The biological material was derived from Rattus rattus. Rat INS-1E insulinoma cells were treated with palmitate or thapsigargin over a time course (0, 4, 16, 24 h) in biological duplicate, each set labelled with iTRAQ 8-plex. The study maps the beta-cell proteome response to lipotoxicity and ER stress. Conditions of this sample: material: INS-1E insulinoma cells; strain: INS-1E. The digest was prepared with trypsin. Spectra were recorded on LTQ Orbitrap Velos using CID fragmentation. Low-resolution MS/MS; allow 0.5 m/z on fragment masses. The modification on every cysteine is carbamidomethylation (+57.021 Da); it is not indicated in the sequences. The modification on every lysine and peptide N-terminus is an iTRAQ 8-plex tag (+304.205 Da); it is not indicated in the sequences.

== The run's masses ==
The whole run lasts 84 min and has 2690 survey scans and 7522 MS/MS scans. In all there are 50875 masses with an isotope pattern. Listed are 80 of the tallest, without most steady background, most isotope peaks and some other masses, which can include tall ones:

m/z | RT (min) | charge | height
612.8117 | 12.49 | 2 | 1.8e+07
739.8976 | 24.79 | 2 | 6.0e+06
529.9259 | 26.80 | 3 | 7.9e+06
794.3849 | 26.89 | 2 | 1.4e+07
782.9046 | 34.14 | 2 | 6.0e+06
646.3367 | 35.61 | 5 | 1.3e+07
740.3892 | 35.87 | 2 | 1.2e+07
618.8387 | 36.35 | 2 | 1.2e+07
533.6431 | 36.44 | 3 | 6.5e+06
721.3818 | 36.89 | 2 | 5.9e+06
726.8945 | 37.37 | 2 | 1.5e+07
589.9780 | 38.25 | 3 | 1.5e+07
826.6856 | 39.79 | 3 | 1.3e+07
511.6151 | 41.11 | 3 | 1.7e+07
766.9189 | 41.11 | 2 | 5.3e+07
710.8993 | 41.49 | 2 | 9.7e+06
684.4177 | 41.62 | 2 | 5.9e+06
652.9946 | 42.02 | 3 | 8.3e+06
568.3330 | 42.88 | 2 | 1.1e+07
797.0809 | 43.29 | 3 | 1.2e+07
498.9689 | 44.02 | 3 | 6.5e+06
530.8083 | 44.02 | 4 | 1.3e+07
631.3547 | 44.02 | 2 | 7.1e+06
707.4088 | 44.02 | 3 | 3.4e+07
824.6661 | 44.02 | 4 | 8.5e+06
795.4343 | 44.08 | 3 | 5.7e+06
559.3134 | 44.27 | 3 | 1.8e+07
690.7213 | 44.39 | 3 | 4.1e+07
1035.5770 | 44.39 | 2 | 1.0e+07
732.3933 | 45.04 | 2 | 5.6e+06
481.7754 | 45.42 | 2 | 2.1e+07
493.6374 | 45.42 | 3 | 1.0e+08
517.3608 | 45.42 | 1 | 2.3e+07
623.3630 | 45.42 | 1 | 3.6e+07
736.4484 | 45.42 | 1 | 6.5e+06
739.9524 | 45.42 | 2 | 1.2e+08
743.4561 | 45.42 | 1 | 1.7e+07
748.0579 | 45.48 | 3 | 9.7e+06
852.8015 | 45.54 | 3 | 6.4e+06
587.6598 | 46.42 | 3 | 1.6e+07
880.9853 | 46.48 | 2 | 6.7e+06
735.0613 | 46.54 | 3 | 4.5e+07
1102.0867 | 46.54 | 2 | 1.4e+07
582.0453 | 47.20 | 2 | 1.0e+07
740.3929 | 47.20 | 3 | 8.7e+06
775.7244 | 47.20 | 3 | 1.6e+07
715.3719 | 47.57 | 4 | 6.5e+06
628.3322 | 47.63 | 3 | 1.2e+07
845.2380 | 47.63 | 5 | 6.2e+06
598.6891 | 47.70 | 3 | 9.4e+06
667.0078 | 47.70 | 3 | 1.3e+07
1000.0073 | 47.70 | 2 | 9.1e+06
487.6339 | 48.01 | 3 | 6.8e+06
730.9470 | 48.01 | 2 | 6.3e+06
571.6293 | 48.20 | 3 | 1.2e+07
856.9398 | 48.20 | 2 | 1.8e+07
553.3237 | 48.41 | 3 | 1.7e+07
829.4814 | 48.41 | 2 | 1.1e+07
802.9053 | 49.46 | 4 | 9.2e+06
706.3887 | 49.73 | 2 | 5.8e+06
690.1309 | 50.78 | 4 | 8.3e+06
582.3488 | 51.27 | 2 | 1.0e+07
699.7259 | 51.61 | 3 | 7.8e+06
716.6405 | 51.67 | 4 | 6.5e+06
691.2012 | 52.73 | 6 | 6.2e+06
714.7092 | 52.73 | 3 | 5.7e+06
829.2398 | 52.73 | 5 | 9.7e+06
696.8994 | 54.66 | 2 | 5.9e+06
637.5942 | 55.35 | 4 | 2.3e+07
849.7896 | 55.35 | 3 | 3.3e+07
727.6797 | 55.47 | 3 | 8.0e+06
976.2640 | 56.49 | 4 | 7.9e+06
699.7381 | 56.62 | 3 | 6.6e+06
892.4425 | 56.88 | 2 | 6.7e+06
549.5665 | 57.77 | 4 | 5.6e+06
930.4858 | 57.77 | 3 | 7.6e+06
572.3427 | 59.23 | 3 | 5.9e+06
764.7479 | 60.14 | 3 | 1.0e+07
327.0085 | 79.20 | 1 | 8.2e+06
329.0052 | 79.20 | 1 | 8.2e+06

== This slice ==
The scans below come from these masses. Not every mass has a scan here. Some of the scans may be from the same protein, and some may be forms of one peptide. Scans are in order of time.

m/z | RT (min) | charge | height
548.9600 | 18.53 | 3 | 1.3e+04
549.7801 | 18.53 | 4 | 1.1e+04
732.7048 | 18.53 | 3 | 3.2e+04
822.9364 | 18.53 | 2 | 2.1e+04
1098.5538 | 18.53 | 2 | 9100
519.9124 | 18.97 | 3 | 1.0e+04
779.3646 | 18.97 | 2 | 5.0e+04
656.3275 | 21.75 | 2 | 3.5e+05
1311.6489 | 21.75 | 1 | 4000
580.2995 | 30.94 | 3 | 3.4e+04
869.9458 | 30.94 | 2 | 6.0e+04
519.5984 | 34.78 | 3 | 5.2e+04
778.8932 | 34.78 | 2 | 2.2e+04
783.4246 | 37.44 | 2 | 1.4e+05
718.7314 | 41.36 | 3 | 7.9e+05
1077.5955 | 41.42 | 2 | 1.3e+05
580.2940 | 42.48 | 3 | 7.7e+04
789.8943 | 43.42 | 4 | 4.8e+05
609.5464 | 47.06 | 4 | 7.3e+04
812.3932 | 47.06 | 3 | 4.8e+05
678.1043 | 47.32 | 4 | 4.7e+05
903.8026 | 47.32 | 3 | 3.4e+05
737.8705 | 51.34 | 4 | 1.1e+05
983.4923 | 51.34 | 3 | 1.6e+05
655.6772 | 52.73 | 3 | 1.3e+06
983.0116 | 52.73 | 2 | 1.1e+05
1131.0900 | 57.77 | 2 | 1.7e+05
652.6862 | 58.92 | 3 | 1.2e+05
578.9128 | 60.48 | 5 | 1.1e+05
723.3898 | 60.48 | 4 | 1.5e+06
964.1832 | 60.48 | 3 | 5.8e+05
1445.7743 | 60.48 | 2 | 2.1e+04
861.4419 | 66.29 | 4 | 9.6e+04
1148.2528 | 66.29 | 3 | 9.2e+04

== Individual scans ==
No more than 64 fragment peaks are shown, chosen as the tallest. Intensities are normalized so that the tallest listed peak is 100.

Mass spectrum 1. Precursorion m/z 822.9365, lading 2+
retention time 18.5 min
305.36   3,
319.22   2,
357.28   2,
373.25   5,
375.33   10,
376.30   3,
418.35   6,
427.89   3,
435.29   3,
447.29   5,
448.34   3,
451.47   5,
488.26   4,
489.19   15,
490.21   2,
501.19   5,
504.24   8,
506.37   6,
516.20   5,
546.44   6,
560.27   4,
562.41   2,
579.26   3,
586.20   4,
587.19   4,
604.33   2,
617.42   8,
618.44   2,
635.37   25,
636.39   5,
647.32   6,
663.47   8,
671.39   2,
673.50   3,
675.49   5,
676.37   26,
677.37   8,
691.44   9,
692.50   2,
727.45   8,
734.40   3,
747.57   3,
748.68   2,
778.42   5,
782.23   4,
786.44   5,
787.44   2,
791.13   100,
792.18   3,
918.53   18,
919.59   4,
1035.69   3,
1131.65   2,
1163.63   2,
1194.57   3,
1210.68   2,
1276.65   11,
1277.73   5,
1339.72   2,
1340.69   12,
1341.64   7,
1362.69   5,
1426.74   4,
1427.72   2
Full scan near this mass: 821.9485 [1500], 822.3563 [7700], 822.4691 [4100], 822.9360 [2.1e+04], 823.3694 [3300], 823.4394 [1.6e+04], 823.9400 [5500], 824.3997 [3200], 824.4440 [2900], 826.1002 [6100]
Peptide call: LQEQDM(ox)EK
Confidence: 90%
Other candidates: -
Protein: Similar to chromosome 14 open reading frame 94 (Haus4, A0A9K3Y7C0, Rattus norvegicus)
Annotation: 451.47 is y1, 727.45 is y3, 418.35 is b1, 546.44 is b2, 675.49 is b3, 918.53 is b5, 1194.57 is b7, 562.41 is y2-H2O, 1210.68 is y7-NH3, 786.44 is b4-NH3, 787.44 is b4-NH3 isotope, 919.59 is b5 isotope

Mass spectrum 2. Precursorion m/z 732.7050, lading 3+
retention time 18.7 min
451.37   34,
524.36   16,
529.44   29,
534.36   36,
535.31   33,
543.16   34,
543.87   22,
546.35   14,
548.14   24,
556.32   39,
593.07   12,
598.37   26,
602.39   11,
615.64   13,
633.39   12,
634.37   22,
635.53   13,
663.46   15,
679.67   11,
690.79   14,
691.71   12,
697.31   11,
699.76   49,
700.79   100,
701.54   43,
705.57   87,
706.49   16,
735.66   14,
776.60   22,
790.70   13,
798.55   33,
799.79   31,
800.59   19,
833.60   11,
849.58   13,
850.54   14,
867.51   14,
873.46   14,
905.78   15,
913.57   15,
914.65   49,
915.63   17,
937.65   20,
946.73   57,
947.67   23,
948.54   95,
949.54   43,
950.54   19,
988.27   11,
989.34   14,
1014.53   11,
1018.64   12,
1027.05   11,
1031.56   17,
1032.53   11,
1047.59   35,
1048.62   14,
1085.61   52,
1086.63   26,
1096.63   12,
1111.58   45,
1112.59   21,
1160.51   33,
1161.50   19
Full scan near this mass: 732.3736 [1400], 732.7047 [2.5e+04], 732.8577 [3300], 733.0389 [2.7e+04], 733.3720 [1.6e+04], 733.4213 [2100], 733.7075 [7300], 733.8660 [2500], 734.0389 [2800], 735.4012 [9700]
Peptide call: TEVAAGDHPTDAEM(ox)K
Confidence: 99%
Other candidates: -
Protein: Peptidyl-prolyl cis-trans isomerase FKBP4 (Fkbp4, Q9QVC8, Rattus norvegicus)
Annotation: 451.37 is y1, 598.37 is y2, 798.55 is y4, 913.57 is y5, 1014.53 is y6, 1111.58 is y7, 556.32 is y7++, 634.37 is b3, 705.57 is b4, 776.60 is b5, 833.60 is b6, 948.54 is b7, 1085.61 is b8, 543.16 is b8++, 699.76 is b11++, 735.66 is b12++, 873.46 is b14++, 534.36 is b8-H2O++, 633.39 is b10-H2O++, 706.49 is b4 isotope, 949.54 is b7 isotope, 1086.63 is b8 isotope, 1112.59 is y7 isotope

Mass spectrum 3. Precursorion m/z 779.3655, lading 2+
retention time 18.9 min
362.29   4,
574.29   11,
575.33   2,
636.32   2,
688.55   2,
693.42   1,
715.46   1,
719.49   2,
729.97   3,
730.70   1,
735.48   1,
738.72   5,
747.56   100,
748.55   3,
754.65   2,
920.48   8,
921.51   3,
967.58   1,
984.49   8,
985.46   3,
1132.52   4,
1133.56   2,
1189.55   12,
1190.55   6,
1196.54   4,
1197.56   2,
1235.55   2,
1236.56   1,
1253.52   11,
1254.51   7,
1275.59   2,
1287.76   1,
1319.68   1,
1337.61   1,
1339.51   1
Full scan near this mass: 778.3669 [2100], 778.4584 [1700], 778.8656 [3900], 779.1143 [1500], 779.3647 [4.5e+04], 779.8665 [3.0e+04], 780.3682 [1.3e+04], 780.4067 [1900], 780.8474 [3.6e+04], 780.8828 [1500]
Peptide call: GPDNSM(ox)GFGAER
Confidence: 90%
Other candidates: -
Protein: Cold shock domain-containing protein E1 (Csde1, P18395, Rattus norvegicus)
Annotation: 984.49 is y9, 1196.54 is y11, 362.29 is b1, 574.29 is b3, 747.56 is a5, 575.33 is b3 isotope, 985.46 is y9 isotope, 1197.56 is y11 isotope

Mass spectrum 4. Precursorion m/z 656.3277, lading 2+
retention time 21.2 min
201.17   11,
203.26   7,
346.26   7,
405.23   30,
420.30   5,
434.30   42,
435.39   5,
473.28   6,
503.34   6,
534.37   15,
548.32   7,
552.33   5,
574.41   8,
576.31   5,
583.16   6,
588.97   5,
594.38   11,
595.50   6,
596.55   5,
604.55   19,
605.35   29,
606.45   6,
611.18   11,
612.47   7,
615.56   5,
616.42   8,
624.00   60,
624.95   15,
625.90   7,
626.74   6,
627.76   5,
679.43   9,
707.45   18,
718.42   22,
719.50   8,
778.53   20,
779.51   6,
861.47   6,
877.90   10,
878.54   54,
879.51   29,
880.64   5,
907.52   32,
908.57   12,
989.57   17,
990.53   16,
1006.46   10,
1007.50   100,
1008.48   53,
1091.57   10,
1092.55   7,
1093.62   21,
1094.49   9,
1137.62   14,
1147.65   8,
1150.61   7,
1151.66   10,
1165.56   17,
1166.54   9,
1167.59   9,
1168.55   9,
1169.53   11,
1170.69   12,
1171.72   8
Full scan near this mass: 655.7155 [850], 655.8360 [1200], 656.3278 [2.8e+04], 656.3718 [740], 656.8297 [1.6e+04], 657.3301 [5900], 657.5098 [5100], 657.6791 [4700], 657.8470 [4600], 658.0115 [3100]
Peptide call: ECLAETER
Confidence: 99%
Other candidates: -
Protein: Cyclin-dependent kinase 2 associated protein 1 (Cdk2ap1, A0ABK0L1Q5, Rattus norvegicus)
Annotation: 405.23 is y3, 534.37 is y4, 605.35 is y5, 718.42 is y6, 878.54 is y7, 434.30 is b1, 594.38 is b2, 707.45 is b3, 778.53 is b4, 907.52 is b5, 1137.62 is b7, 861.47 is y7-NH3, 576.31 is b2-H2O, 679.43 is a3, 435.39 is b1 isotope, 595.50 is b2 isotope, 606.45 is y5 isotope, 719.50 is y6 isotope, 779.51 is b4 isotope, 879.51 is y7 isotope, 908.57 is b5 isotope

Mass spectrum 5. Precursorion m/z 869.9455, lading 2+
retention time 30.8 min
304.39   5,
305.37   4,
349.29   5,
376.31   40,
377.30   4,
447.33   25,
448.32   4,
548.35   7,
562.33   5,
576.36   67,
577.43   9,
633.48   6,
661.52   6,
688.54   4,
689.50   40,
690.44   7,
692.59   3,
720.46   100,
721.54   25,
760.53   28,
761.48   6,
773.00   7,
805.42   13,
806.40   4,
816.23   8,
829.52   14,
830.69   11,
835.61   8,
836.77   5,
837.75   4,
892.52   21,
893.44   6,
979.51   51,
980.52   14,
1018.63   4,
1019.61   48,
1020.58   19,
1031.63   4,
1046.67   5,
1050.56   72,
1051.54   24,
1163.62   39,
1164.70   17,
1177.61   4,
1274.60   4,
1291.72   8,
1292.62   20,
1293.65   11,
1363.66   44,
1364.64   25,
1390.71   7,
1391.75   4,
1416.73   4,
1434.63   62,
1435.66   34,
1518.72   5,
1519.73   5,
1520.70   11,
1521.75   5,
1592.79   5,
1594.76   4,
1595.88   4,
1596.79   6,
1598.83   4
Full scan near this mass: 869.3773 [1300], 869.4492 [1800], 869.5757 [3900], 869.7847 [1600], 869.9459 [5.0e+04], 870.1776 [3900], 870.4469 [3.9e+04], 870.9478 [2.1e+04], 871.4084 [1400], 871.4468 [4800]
Peptide call: AAEIASGDSANVSSR
Confidence: 99%
Other candidates: -
Protein: Phosphatidylinositol 4,5-bisphosphate 3-kinase catalytic subunit beta isoform (Pik3cb, Q9Z1L0, Rattus norvegicus)
Annotation: 349.29 is y3, 448.32 is y4, 562.33 is y5, 633.48 is y6, 720.46 is y7, 892.52 is y9, 979.51 is y10, 1050.56 is y11, 1163.62 is y12, 1292.62 is y13, 1363.66 is y14, 376.31 is b1, 447.33 is b2, 576.36 is b3, 689.50 is b4, 760.53 is b5, 1019.61 is b8, 1177.61 is b10, 1291.72 is b11, 1390.71 is b12, 829.52 is b6-H2O, 548.35 is a3, 661.52 is a4, 377.30 is b1 isotope, 577.43 is b3 isotope, 690.44 is b4 isotope, 721.54 is y7 isotope, 761.48 is b5 isotope, 893.44 is y9 isotope, 980.52 is y10 isotope, 1020.58 is b8 isotope, 1051.54 is y11 isotope, 1164.70 is y12 isotope, 1293.65 is y13 isotope, 1364.64 is y14 isotope, 1391.75 is b12 isotope

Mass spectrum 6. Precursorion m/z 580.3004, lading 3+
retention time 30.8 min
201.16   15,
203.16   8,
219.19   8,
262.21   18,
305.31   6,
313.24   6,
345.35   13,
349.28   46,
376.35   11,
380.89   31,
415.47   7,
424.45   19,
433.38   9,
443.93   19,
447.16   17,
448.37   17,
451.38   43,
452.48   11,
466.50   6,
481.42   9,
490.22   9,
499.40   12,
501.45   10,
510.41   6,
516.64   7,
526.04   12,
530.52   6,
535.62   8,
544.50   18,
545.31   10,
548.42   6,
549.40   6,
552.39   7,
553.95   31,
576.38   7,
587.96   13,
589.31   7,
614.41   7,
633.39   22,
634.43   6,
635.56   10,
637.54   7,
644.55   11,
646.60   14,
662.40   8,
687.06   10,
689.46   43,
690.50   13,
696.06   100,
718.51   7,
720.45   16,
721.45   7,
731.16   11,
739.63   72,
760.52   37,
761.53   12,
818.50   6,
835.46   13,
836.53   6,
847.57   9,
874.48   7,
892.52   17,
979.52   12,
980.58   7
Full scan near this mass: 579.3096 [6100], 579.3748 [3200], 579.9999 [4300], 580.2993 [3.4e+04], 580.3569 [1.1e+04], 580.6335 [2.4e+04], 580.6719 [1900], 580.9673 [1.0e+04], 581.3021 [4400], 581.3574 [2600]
Same neutral mass as scan 5, in a different charge state and at about the same time. The peaks in common include scan 5's b4, b5, y3, y4, y6, y7, y9 and y10.
Peptide call: AAEIASGDSANVSSR
Confidence: 99%
Other candidates: -
Protein: Phosphatidylinositol 4,5-bisphosphate 3-kinase catalytic subunit beta isoform (Pik3cb, Q9Z1L0, Rattus norvegicus)
Annotation: 262.21 is y2, 349.28 is y3, 448.37 is y4, 633.39 is y6, 720.45 is y7, 835.46 is y8, 892.52 is y9, 979.52 is y10, 490.22 is y10++, 526.04 is y11++, 376.35 is b1, 576.38 is b3, 689.46 is b4, 760.52 is b5, 380.89 is b5++, 847.57 is b6, 510.41 is b8++, 553.95 is b9++, 589.31 is b10++, 646.60 is b11++, 696.06 is b12++, 739.63 is b13++, 818.50 is y8-NH3, 874.48 is y9-H2O, 481.42 is y10-H2O++, 443.93 is b7-H2O++, 501.45 is b8-H2O++, 637.54 is b11-H2O++, 687.06 is b12-H2O++, 548.42 is a3, 634.43 is y6 isotope, 690.50 is b4 isotope, 721.45 is y7 isotope, 761.53 is b5 isotope, 836.53 is y8 isotope, 980.58 is y10 isotope

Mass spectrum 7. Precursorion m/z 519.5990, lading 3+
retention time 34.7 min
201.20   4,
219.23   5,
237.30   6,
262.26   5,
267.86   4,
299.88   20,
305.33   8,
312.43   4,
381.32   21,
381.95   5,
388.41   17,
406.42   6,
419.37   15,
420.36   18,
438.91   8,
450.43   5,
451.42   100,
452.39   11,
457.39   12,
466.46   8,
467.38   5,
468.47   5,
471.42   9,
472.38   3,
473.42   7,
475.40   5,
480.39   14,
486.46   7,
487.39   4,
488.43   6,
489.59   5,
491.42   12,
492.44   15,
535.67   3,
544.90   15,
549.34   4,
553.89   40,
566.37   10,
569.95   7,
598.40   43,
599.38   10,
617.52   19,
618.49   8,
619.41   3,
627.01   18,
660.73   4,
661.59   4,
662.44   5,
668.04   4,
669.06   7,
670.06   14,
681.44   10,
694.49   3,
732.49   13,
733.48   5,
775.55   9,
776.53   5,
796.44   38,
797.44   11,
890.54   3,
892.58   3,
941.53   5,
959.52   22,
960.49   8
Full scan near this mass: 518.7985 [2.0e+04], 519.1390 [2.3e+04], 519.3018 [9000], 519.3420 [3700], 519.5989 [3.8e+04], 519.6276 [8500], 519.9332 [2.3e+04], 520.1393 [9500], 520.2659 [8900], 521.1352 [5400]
Peptide call: NFDDYM(ox)K
Confidence: 99%
Other candidates: -
Protein: Fatty acid-binding protein, heart (Fabp3, P07483, Rattus norvegicus) (or a close relative)
Annotation: 451.42 is y1, 598.40 is y2, 299.88 is y2++, 381.32 is y3++, 438.91 is y4++, 569.95 is y6++, 419.37 is b1, 566.37 is b2, 681.44 is b3, 796.44 is b4, 959.52 is b5, 480.39 is b5++, 553.89 is b6++, 549.34 is b2-NH3, 941.53 is b5-H2O, 471.42 is b5-H2O++, 544.90 is b6-H2O++, 452.39 is y1 isotope, 599.38 is y2 isotope, 797.44 is b4 isotope, 960.49 is b5 isotope

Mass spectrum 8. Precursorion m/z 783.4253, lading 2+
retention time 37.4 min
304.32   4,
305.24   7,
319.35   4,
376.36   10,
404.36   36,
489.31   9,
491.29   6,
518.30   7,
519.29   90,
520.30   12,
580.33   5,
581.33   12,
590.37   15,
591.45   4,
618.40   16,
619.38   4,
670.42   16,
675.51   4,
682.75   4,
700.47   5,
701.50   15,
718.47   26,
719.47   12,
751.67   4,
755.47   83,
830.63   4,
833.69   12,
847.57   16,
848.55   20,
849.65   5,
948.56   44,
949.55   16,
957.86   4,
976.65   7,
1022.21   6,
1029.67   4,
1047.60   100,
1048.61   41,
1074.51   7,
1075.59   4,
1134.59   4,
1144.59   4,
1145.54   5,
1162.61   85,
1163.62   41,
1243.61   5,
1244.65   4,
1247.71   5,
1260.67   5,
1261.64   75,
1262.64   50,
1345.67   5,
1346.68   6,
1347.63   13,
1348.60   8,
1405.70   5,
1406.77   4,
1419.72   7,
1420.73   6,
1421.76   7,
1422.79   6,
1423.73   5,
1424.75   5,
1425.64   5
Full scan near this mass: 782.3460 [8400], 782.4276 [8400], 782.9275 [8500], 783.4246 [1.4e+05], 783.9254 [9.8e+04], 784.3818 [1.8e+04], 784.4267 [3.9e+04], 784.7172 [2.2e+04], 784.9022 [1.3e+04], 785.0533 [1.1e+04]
Peptide call: VDVTEQTGLSGR
Confidence: 99%
Other candidates: -
Protein: Thioredoxin-related transmembrane protein 1 (Tmx1, A0A8I6A1Z5, Rattus norvegicus)
Annotation: 319.35 is y3, 489.31 is y5, 590.37 is y6, 718.47 is y7, 847.57 is y8, 948.56 is y9, 1047.60 is y10, 1162.61 is y11, 404.36 is b1, 519.29 is b2, 618.40 is b3, 719.47 is b4, 848.55 is b5, 976.65 is b6, 1134.59 is b8, 1247.71 is b9, 700.47 is y7-H2O, 1029.67 is y10-H2O, 1144.59 is y11-H2O, 1145.54 is y11-NH3, 701.50 is b4-H2O, 376.36 is a1, 491.29 is a2, 520.30 is b2 isotope, 591.45 is y6 isotope, 619.38 is b3 isotope, 849.65 is b5 isotope, 949.55 is y9 isotope, 1048.61 is y10 isotope, 1163.62 is y11 isotope

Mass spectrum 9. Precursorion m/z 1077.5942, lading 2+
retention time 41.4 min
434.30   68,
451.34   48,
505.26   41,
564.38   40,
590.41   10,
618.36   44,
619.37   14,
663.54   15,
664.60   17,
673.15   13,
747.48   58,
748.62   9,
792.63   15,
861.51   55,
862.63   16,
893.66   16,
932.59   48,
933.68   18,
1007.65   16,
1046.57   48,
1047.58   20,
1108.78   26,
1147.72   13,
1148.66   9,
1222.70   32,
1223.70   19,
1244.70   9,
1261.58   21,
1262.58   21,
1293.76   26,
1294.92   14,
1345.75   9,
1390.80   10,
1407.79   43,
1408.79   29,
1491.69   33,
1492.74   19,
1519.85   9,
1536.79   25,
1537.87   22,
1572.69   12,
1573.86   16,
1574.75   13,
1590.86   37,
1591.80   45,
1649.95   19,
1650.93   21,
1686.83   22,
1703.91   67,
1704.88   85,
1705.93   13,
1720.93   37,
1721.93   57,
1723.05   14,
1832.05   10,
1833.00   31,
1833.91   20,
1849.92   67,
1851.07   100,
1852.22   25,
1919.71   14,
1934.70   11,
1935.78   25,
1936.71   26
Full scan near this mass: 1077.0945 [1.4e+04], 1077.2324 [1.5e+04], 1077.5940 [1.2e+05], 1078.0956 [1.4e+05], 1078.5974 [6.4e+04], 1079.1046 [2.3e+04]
Peptide call: EALENANTNTEVLK
Confidence: 99%
Other candidates: -
Protein: Charged multivesicular body protein 4B (Chmp4b, A0A8I5ZP83, Rattus norvegicus)
Annotation: 451.34 is y1, 564.38 is y2, 663.54 is y3, 792.63 is y4, 893.66 is y5, 1007.65 is y6, 1108.78 is y7, 1222.70 is y8, 1293.76 is y9, 1407.79 is y10, 1536.79 is y11, 1649.95 is y12, 1720.93 is y13, 434.30 is b1, 505.26 is b2, 618.36 is b3, 747.48 is b4, 861.51 is b5, 932.59 is b6, 1046.57 is b7, 1147.72 is b8, 1261.58 is b9, 1491.69 is b11, 1590.86 is b12, 1703.91 is b13, 1390.80 is y10-NH3, 1519.85 is y11-NH3, 1244.70 is b9-NH3, 1345.75 is b10-NH3, 1573.86 is b12-NH3, 1686.83 is b13-NH3, 590.41 is a3, 619.37 is b3 isotope, 748.62 is b4 isotope, 862.63 is b5 isotope, 933.68 is b6 isotope, 1047.58 is b7 isotope, 1148.66 is b8 isotope, 1223.70 is y8 isotope, 1262.58 is b9 isotope, 1294.92 is y9 isotope, 1408.79 is y10 isotope, 1492.74 is b11 isotope, 1537.87 is y11 isotope, 1574.75 is b12-NH3 isotope, 1591.80 is b12 isotope, 1650.93 is y12 isotope, 1704.88 is b13 isotope

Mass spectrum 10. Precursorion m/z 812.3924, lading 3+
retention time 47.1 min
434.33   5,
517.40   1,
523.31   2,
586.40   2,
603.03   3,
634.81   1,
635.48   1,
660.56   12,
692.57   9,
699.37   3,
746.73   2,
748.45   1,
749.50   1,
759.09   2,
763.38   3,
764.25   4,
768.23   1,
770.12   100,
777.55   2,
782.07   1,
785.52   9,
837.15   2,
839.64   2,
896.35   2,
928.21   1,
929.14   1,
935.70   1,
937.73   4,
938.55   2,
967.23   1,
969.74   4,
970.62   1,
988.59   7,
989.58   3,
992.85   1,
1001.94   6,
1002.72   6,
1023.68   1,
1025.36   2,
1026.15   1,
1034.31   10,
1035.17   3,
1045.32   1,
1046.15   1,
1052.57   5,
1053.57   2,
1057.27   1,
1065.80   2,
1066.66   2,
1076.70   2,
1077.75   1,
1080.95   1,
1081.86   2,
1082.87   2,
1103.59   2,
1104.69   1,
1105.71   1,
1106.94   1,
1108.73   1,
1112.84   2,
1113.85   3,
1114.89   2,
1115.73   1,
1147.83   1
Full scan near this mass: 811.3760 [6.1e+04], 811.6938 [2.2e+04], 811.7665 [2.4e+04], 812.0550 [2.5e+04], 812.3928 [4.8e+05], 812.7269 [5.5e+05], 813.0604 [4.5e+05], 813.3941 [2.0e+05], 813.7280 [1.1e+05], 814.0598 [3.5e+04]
Peptide call: EM(ox)IFVGRDDCELM(ox)LQSR
Confidence: 99%
Other candidates: -
Protein: Centrosomal protein 170 (Cep170, A0A0G2K315, Rattus norvegicus)
Annotation: 1052.57 is y8, 434.33 is b1, 692.57 is b9++, 1053.57 is y8 isotope

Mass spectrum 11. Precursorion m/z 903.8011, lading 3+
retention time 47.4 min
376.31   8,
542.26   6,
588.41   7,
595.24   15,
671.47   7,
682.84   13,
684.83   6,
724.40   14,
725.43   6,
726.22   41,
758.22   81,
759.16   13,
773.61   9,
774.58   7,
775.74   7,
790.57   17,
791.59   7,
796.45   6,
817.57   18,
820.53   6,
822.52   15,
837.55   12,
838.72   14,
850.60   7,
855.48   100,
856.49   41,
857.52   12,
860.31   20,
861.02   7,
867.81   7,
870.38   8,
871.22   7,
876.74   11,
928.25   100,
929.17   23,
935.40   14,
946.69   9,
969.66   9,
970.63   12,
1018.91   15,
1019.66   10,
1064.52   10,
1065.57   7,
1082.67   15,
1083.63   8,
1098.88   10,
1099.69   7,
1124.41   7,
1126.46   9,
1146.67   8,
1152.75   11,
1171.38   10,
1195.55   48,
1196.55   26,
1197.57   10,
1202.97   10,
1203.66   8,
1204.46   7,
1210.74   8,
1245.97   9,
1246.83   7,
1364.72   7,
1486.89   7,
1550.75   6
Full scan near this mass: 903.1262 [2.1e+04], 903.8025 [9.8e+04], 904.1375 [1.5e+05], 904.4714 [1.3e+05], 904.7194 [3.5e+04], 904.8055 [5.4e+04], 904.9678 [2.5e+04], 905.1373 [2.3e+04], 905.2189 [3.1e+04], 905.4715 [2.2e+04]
Peptide call: AM(ox)EGIFIKPGADPSTGHDEL
Confidence: 99%
Other candidates: -
Protein: Stromal cell-derived factor 2-like 1 (Sdf2l1, D4A9Y0, Rattus norvegicus)
Annotation: 671.47 is y6, 855.48 is y8, 970.63 is y9, 1195.55 is y12, 822.52 is b5, 969.66 is b6, 1082.67 is b7, 928.25 is b12++, 860.31 is b19+++, 1486.89 is a8, 376.31 is b1 or y3, 758.22 is b8++ or y7, 856.49 is y8 isotope, 1083.63 is b7 isotope, 1196.55 is y12 isotope

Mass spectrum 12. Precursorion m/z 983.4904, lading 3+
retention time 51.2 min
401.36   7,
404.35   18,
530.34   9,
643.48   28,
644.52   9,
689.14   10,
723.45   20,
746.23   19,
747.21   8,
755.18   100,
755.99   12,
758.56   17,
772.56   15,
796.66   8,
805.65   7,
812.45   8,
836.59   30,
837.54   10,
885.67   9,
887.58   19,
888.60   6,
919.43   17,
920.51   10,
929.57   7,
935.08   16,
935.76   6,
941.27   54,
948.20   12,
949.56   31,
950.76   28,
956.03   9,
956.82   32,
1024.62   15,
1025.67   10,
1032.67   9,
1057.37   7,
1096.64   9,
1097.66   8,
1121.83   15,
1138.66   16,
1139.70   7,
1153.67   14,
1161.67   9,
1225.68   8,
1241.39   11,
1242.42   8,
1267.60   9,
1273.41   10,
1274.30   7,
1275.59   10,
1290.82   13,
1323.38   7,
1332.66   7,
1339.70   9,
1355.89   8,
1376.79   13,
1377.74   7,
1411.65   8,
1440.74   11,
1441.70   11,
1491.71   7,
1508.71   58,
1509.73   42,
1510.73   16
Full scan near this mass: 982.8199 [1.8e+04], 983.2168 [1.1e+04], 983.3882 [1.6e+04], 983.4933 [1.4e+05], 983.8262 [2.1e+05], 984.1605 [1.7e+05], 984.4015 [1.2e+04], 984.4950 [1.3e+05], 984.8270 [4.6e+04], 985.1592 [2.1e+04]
Peptide call: VM(ox)TAILM(ox)ENTPGSENHEDIELLR
Confidence: 99%
Other candidates: -
Protein: TOM1-like protein 1 (Tom1l1, F1LM81, Rattus norvegicus)
Annotation: 401.36 is y3, 530.34 is y4, 643.48 is y5, 758.56 is y6, 887.58 is y7, 1024.62 is y8, 1138.66 is y9, 1267.60 is y10, 1411.65 is y12, 1508.71 is y13, 755.18 is y13++, 805.65 is y14++, 1057.37 is y18++, 1273.41 is y22++, 404.35 is b1, 723.45 is b4, 836.59 is b5, 949.56 is b6, 1096.64 is b7, 1225.68 is b8, 1339.70 is b9, 1440.74 is b10, 1153.67 is b18++, 1491.71 is y13-NH3, 796.66 is y14-H2O++, 644.52 is y5 isotope, 837.54 is b5 isotope, 888.60 is y7 isotope, 1025.67 is y8 isotope, 1139.70 is y9 isotope, 1441.70 is b10 isotope, 1509.73 is y13 isotope

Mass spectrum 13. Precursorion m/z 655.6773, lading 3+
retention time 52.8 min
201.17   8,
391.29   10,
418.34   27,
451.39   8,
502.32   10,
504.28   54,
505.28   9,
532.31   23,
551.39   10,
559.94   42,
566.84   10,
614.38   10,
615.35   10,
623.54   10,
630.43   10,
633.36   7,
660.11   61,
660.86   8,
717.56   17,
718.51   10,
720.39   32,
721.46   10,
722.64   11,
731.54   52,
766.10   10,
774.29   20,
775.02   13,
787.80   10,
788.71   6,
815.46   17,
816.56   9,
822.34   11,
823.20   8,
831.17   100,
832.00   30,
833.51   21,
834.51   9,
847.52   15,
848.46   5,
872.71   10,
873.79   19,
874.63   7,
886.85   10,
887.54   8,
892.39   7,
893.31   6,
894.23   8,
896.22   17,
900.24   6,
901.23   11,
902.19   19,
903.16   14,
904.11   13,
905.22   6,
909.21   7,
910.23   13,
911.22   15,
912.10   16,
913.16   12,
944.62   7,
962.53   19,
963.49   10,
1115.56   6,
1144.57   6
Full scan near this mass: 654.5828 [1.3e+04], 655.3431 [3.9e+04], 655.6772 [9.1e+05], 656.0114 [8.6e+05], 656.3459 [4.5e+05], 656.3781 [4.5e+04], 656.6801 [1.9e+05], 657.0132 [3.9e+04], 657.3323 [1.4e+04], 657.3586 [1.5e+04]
Peptide call: LNDAERELSEISER
Confidence: 99%
Other candidates: -
Protein: Solute carrier family 4 member 1 adaptor protein (Slc4a1ap, A0A8I6A1K0, Rattus norvegicus)
Annotation: 391.29 is y3, 504.28 is y4, 633.36 is y5, 720.39 is y6, 833.51 is y7, 962.53 is y8, 559.94 is y9++, 660.11 is y11++, 717.56 is y12++, 774.29 is y13++, 418.34 is b1, 532.31 is b2, 847.52 is b5, 502.32 is b6++, 566.84 is b7++, 623.54 is b8++, 731.54 is b10++, 831.17 is b12++, 896.22 is b13++, 815.46 is y7-H2O, 630.43 is b3-NH3, 1115.56 is b7-NH3, 614.38 is b8-H2O++, 722.64 is b10-H2O++, 615.35 is y5-H2O or y10-H2O++, 505.28 is y4 isotope, 721.46 is y6 isotope, 816.56 is y7-H2O isotope, 834.51 is y7 isotope, 848.46 is b5 isotope, 963.49 is y8 isotope

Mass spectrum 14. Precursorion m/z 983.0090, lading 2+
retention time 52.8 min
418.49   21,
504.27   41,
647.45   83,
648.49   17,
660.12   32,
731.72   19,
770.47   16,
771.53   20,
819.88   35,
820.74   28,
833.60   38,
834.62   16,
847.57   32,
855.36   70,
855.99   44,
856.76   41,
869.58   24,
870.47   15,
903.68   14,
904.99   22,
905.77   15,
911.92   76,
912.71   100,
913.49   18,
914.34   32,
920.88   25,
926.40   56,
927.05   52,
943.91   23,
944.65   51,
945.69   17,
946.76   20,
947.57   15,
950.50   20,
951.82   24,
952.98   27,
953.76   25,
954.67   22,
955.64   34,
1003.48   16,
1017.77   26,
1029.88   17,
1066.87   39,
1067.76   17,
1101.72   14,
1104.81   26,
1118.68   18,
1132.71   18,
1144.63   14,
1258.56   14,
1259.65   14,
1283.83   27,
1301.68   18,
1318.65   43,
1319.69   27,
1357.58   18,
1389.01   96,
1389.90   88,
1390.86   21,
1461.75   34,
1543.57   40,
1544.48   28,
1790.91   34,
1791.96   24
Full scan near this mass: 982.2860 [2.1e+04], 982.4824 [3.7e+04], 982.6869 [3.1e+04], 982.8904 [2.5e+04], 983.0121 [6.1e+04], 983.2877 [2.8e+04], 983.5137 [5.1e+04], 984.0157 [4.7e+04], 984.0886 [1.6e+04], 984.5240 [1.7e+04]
Same neutral mass as scan 13, at another charge and at about the same time. Shared peaks include that scan's b1, b5, y4, y7 and y11++.
Peptide call: LNDAERELSEISER
Confidence: 99%
Other candidates: -
Protein: Solute carrier family 4 member 1 adaptor protein (Slc4a1ap, A0A8I6A1K0, Rattus norvegicus)
Annotation: 504.27 is y4, 833.60 is y7, 1118.68 is y9, 1318.65 is y11, 660.12 is y11++, 418.49 is b1, 647.45 is b3, 847.57 is b5, 1003.48 is b6, 1132.71 is b7, 1461.75 is b10, 1790.91 is b13, 1301.68 is y11-NH3, 648.49 is b3 isotope, 834.62 is y7 isotope, 1319.69 is y11 isotope, 1791.96 is b13 isotope

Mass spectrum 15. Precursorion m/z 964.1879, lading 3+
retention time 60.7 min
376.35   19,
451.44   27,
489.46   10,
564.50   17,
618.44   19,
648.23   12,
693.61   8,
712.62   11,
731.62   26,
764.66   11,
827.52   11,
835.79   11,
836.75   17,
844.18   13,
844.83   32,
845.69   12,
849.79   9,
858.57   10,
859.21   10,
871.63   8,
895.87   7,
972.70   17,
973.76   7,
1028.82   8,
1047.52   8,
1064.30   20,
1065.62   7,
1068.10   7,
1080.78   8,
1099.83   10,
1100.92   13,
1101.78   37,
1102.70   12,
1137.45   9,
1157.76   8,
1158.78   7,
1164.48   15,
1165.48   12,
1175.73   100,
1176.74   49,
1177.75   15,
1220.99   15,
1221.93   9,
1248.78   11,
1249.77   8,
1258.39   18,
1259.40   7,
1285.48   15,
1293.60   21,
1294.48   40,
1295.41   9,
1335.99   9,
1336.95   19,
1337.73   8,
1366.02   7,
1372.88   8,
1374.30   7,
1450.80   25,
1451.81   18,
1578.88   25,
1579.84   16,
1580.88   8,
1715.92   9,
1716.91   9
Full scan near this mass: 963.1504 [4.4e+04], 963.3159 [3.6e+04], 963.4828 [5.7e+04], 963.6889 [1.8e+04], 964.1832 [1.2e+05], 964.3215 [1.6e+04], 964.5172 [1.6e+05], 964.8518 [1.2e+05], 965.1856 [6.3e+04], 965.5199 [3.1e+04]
Peptide call: AIELLQEFSDQHPENAAEIK
Confidence: 99%
Other candidates: -
Protein: Signal recognition particle subunit SRP72 (rCG_57035, A6JCW4, Rattus norvegicus)
Annotation: 451.44 is y1, 564.50 is y2, 693.61 is y3, 764.66 is y4, 1175.73 is y8, 895.87 is y13++, 1080.78 is y16++, 1137.45 is y17++, 1258.39 is y19++, 376.35 is b1, 489.46 is b2, 618.44 is b3, 731.62 is b4, 844.83 is b5, 972.70 is b6, 1101.78 is b7, 1248.78 is b8, 1450.80 is b10, 1578.88 is b11, 1715.92 is b12, 858.57 is b12++, 1028.82 is b15++, 1064.30 is b16++, 1099.83 is b17++, 1164.48 is b18++, 1220.99 is b19++, 1157.76 is y8-H2O, 845.69 is b5 isotope, 973.76 is b6 isotope, 1102.70 is b7 isotope, 1176.74 is y8 isotope, 1249.77 is b8 isotope, 1451.81 is b10 isotope, 1579.84 is b11 isotope, 1716.91 is b12 isotope

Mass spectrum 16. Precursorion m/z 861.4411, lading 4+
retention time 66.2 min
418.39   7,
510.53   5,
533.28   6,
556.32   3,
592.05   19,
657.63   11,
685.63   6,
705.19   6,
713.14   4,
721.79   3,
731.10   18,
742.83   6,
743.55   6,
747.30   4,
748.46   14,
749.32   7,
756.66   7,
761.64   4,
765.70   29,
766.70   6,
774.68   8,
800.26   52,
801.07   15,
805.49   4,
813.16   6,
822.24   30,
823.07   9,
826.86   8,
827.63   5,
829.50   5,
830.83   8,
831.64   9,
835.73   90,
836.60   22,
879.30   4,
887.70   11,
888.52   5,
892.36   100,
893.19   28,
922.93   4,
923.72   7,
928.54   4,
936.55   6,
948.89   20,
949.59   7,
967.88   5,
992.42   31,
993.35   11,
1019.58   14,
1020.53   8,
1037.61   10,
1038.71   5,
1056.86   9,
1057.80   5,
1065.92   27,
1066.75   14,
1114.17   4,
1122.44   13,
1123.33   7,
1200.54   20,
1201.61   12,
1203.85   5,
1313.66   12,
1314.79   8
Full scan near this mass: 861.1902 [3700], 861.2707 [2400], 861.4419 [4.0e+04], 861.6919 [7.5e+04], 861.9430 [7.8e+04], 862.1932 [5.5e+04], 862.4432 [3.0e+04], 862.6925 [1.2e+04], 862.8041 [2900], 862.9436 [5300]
Peptide call: LDTNTSTYLM(ox)SLLANDTLNIVASDHRPF
Confidence: 99%
Other candidates: -
Protein: Dihydropyrimidinase-related protein 5 (Dpysl5, Q9JHU0, Rattus norvegicus)
Annotation: 556.32 is y4, 829.50 is y7, 928.54 is y8, 800.26 is y14++, 835.73 is y15++, 892.36 is y16++, 948.89 is y17++, 992.42 is y18++, 1065.92 is y19++, 1122.44 is y20++, 1203.85 is y21++, 418.39 is b1, 533.28 is b2, 748.46 is b4, 936.55 is b6, 1200.54 is b8, 1313.66 is b9, 657.63 is b9++, 731.10 is b10++, 774.68 is b11++, 887.70 is b13++, 1019.58 is b7-H2O, 1037.61 is b7 or b16++, 749.32 is b4 isotope, 1314.79 is b9 isotope

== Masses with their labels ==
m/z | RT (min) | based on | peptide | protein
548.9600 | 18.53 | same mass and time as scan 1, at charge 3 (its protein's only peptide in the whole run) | LQEQDM(ox)EK | Haus4 (rests on one peptide)
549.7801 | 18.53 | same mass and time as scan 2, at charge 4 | TEVAAGDHPTDAEM(ox)K | Fkbp4
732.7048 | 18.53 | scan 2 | TEVAAGDHPTDAEM(ox)K | Fkbp4
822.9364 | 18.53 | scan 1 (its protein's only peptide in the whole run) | LQEQDM(ox)EK | Haus4 (rests on one peptide)
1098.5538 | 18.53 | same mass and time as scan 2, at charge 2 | TEVAAGDHPTDAEM(ox)K | Fkbp4
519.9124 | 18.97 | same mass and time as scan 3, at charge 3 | GPDNSM(ox)GFGAER | Csde1
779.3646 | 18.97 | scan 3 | GPDNSM(ox)GFGAER | Csde1
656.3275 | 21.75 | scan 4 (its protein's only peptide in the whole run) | ECLAETER | Cdk2ap1 (rests on one peptide)
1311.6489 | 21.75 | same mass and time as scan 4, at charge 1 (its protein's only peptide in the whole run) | ECLAETER | Cdk2ap1 (rests on one peptide)
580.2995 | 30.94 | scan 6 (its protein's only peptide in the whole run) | AAEIASGDSANVSSR | Pik3cb (rests on one peptide)
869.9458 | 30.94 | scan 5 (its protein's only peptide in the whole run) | AAEIASGDSANVSSR | Pik3cb (rests on one peptide)
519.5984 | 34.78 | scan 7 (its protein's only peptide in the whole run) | NFDDYM(ox)K | Fabp3 (or a close relative) (rests on one peptide)
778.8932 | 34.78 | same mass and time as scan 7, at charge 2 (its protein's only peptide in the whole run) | NFDDYM(ox)K | Fabp3 (or a close relative) (rests on one peptide)
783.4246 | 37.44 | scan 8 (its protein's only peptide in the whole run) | VDVTEQTGLSGR | Tmx1 (rests on one peptide)
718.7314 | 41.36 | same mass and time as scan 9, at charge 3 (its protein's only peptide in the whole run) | EALENANTNTEVLK | Chmp4b (rests on one peptide)
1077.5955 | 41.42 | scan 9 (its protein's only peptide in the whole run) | EALENANTNTEVLK | Chmp4b (rests on one peptide)
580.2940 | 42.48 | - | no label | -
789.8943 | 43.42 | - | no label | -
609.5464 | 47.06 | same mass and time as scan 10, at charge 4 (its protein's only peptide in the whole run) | EM(ox)IFVGRDDCELM(ox)LQSR | Cep170 (rests on one peptide)
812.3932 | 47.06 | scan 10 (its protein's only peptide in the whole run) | EM(ox)IFVGRDDCELM(ox)LQSR | Cep170 (rests on one peptide)
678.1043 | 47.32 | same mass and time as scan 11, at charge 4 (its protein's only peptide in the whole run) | AM(ox)EGIFIKPGADPSTGHDEL | Sdf2l1 (rests on one peptide)
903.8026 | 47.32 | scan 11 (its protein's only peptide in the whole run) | AM(ox)EGIFIKPGADPSTGHDEL | Sdf2l1 (rests on one peptide)
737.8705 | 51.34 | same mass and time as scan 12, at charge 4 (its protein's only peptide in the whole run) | VM(ox)TAILM(ox)ENTPGSENHEDIELLR | Tom1l1 (rests on one peptide)
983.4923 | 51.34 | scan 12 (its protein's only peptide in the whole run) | VM(ox)TAILM(ox)ENTPGSENHEDIELLR | Tom1l1 (rests on one peptide)
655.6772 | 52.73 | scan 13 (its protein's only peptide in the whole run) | LNDAERELSEISER | Slc4a1ap (rests on one peptide)
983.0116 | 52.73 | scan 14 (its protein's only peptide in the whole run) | LNDAERELSEISER | Slc4a1ap (rests on one peptide)
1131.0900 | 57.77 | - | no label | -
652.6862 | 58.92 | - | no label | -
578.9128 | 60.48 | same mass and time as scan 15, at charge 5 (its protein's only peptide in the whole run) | AIELLQEFSDQHPENAAEIK | Signal recognition particle subunit SRP72 (A6JCW4) (rests on one peptide)
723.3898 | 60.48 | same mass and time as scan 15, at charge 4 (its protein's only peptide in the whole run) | AIELLQEFSDQHPENAAEIK | Signal recognition particle subunit SRP72 (A6JCW4) (rests on one peptide)
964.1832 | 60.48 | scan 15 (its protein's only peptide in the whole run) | AIELLQEFSDQHPENAAEIK | Signal recognition particle subunit SRP72 (A6JCW4) (rests on one peptide)
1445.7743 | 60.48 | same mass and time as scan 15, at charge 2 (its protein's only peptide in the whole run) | AIELLQEFSDQHPENAAEIK | Signal recognition particle subunit SRP72 (A6JCW4) (rests on one peptide)
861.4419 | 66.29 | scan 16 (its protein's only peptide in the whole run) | LDTNTSTYLM(ox)SLLANDTLNIVASDHRPF | Dpysl5 (rests on one peptide)
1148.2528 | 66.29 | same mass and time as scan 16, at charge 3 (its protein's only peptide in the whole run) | LDTNTSTYLM(ox)SLLANDTLNIVASDHRPF | Dpysl5 (rests on one peptide)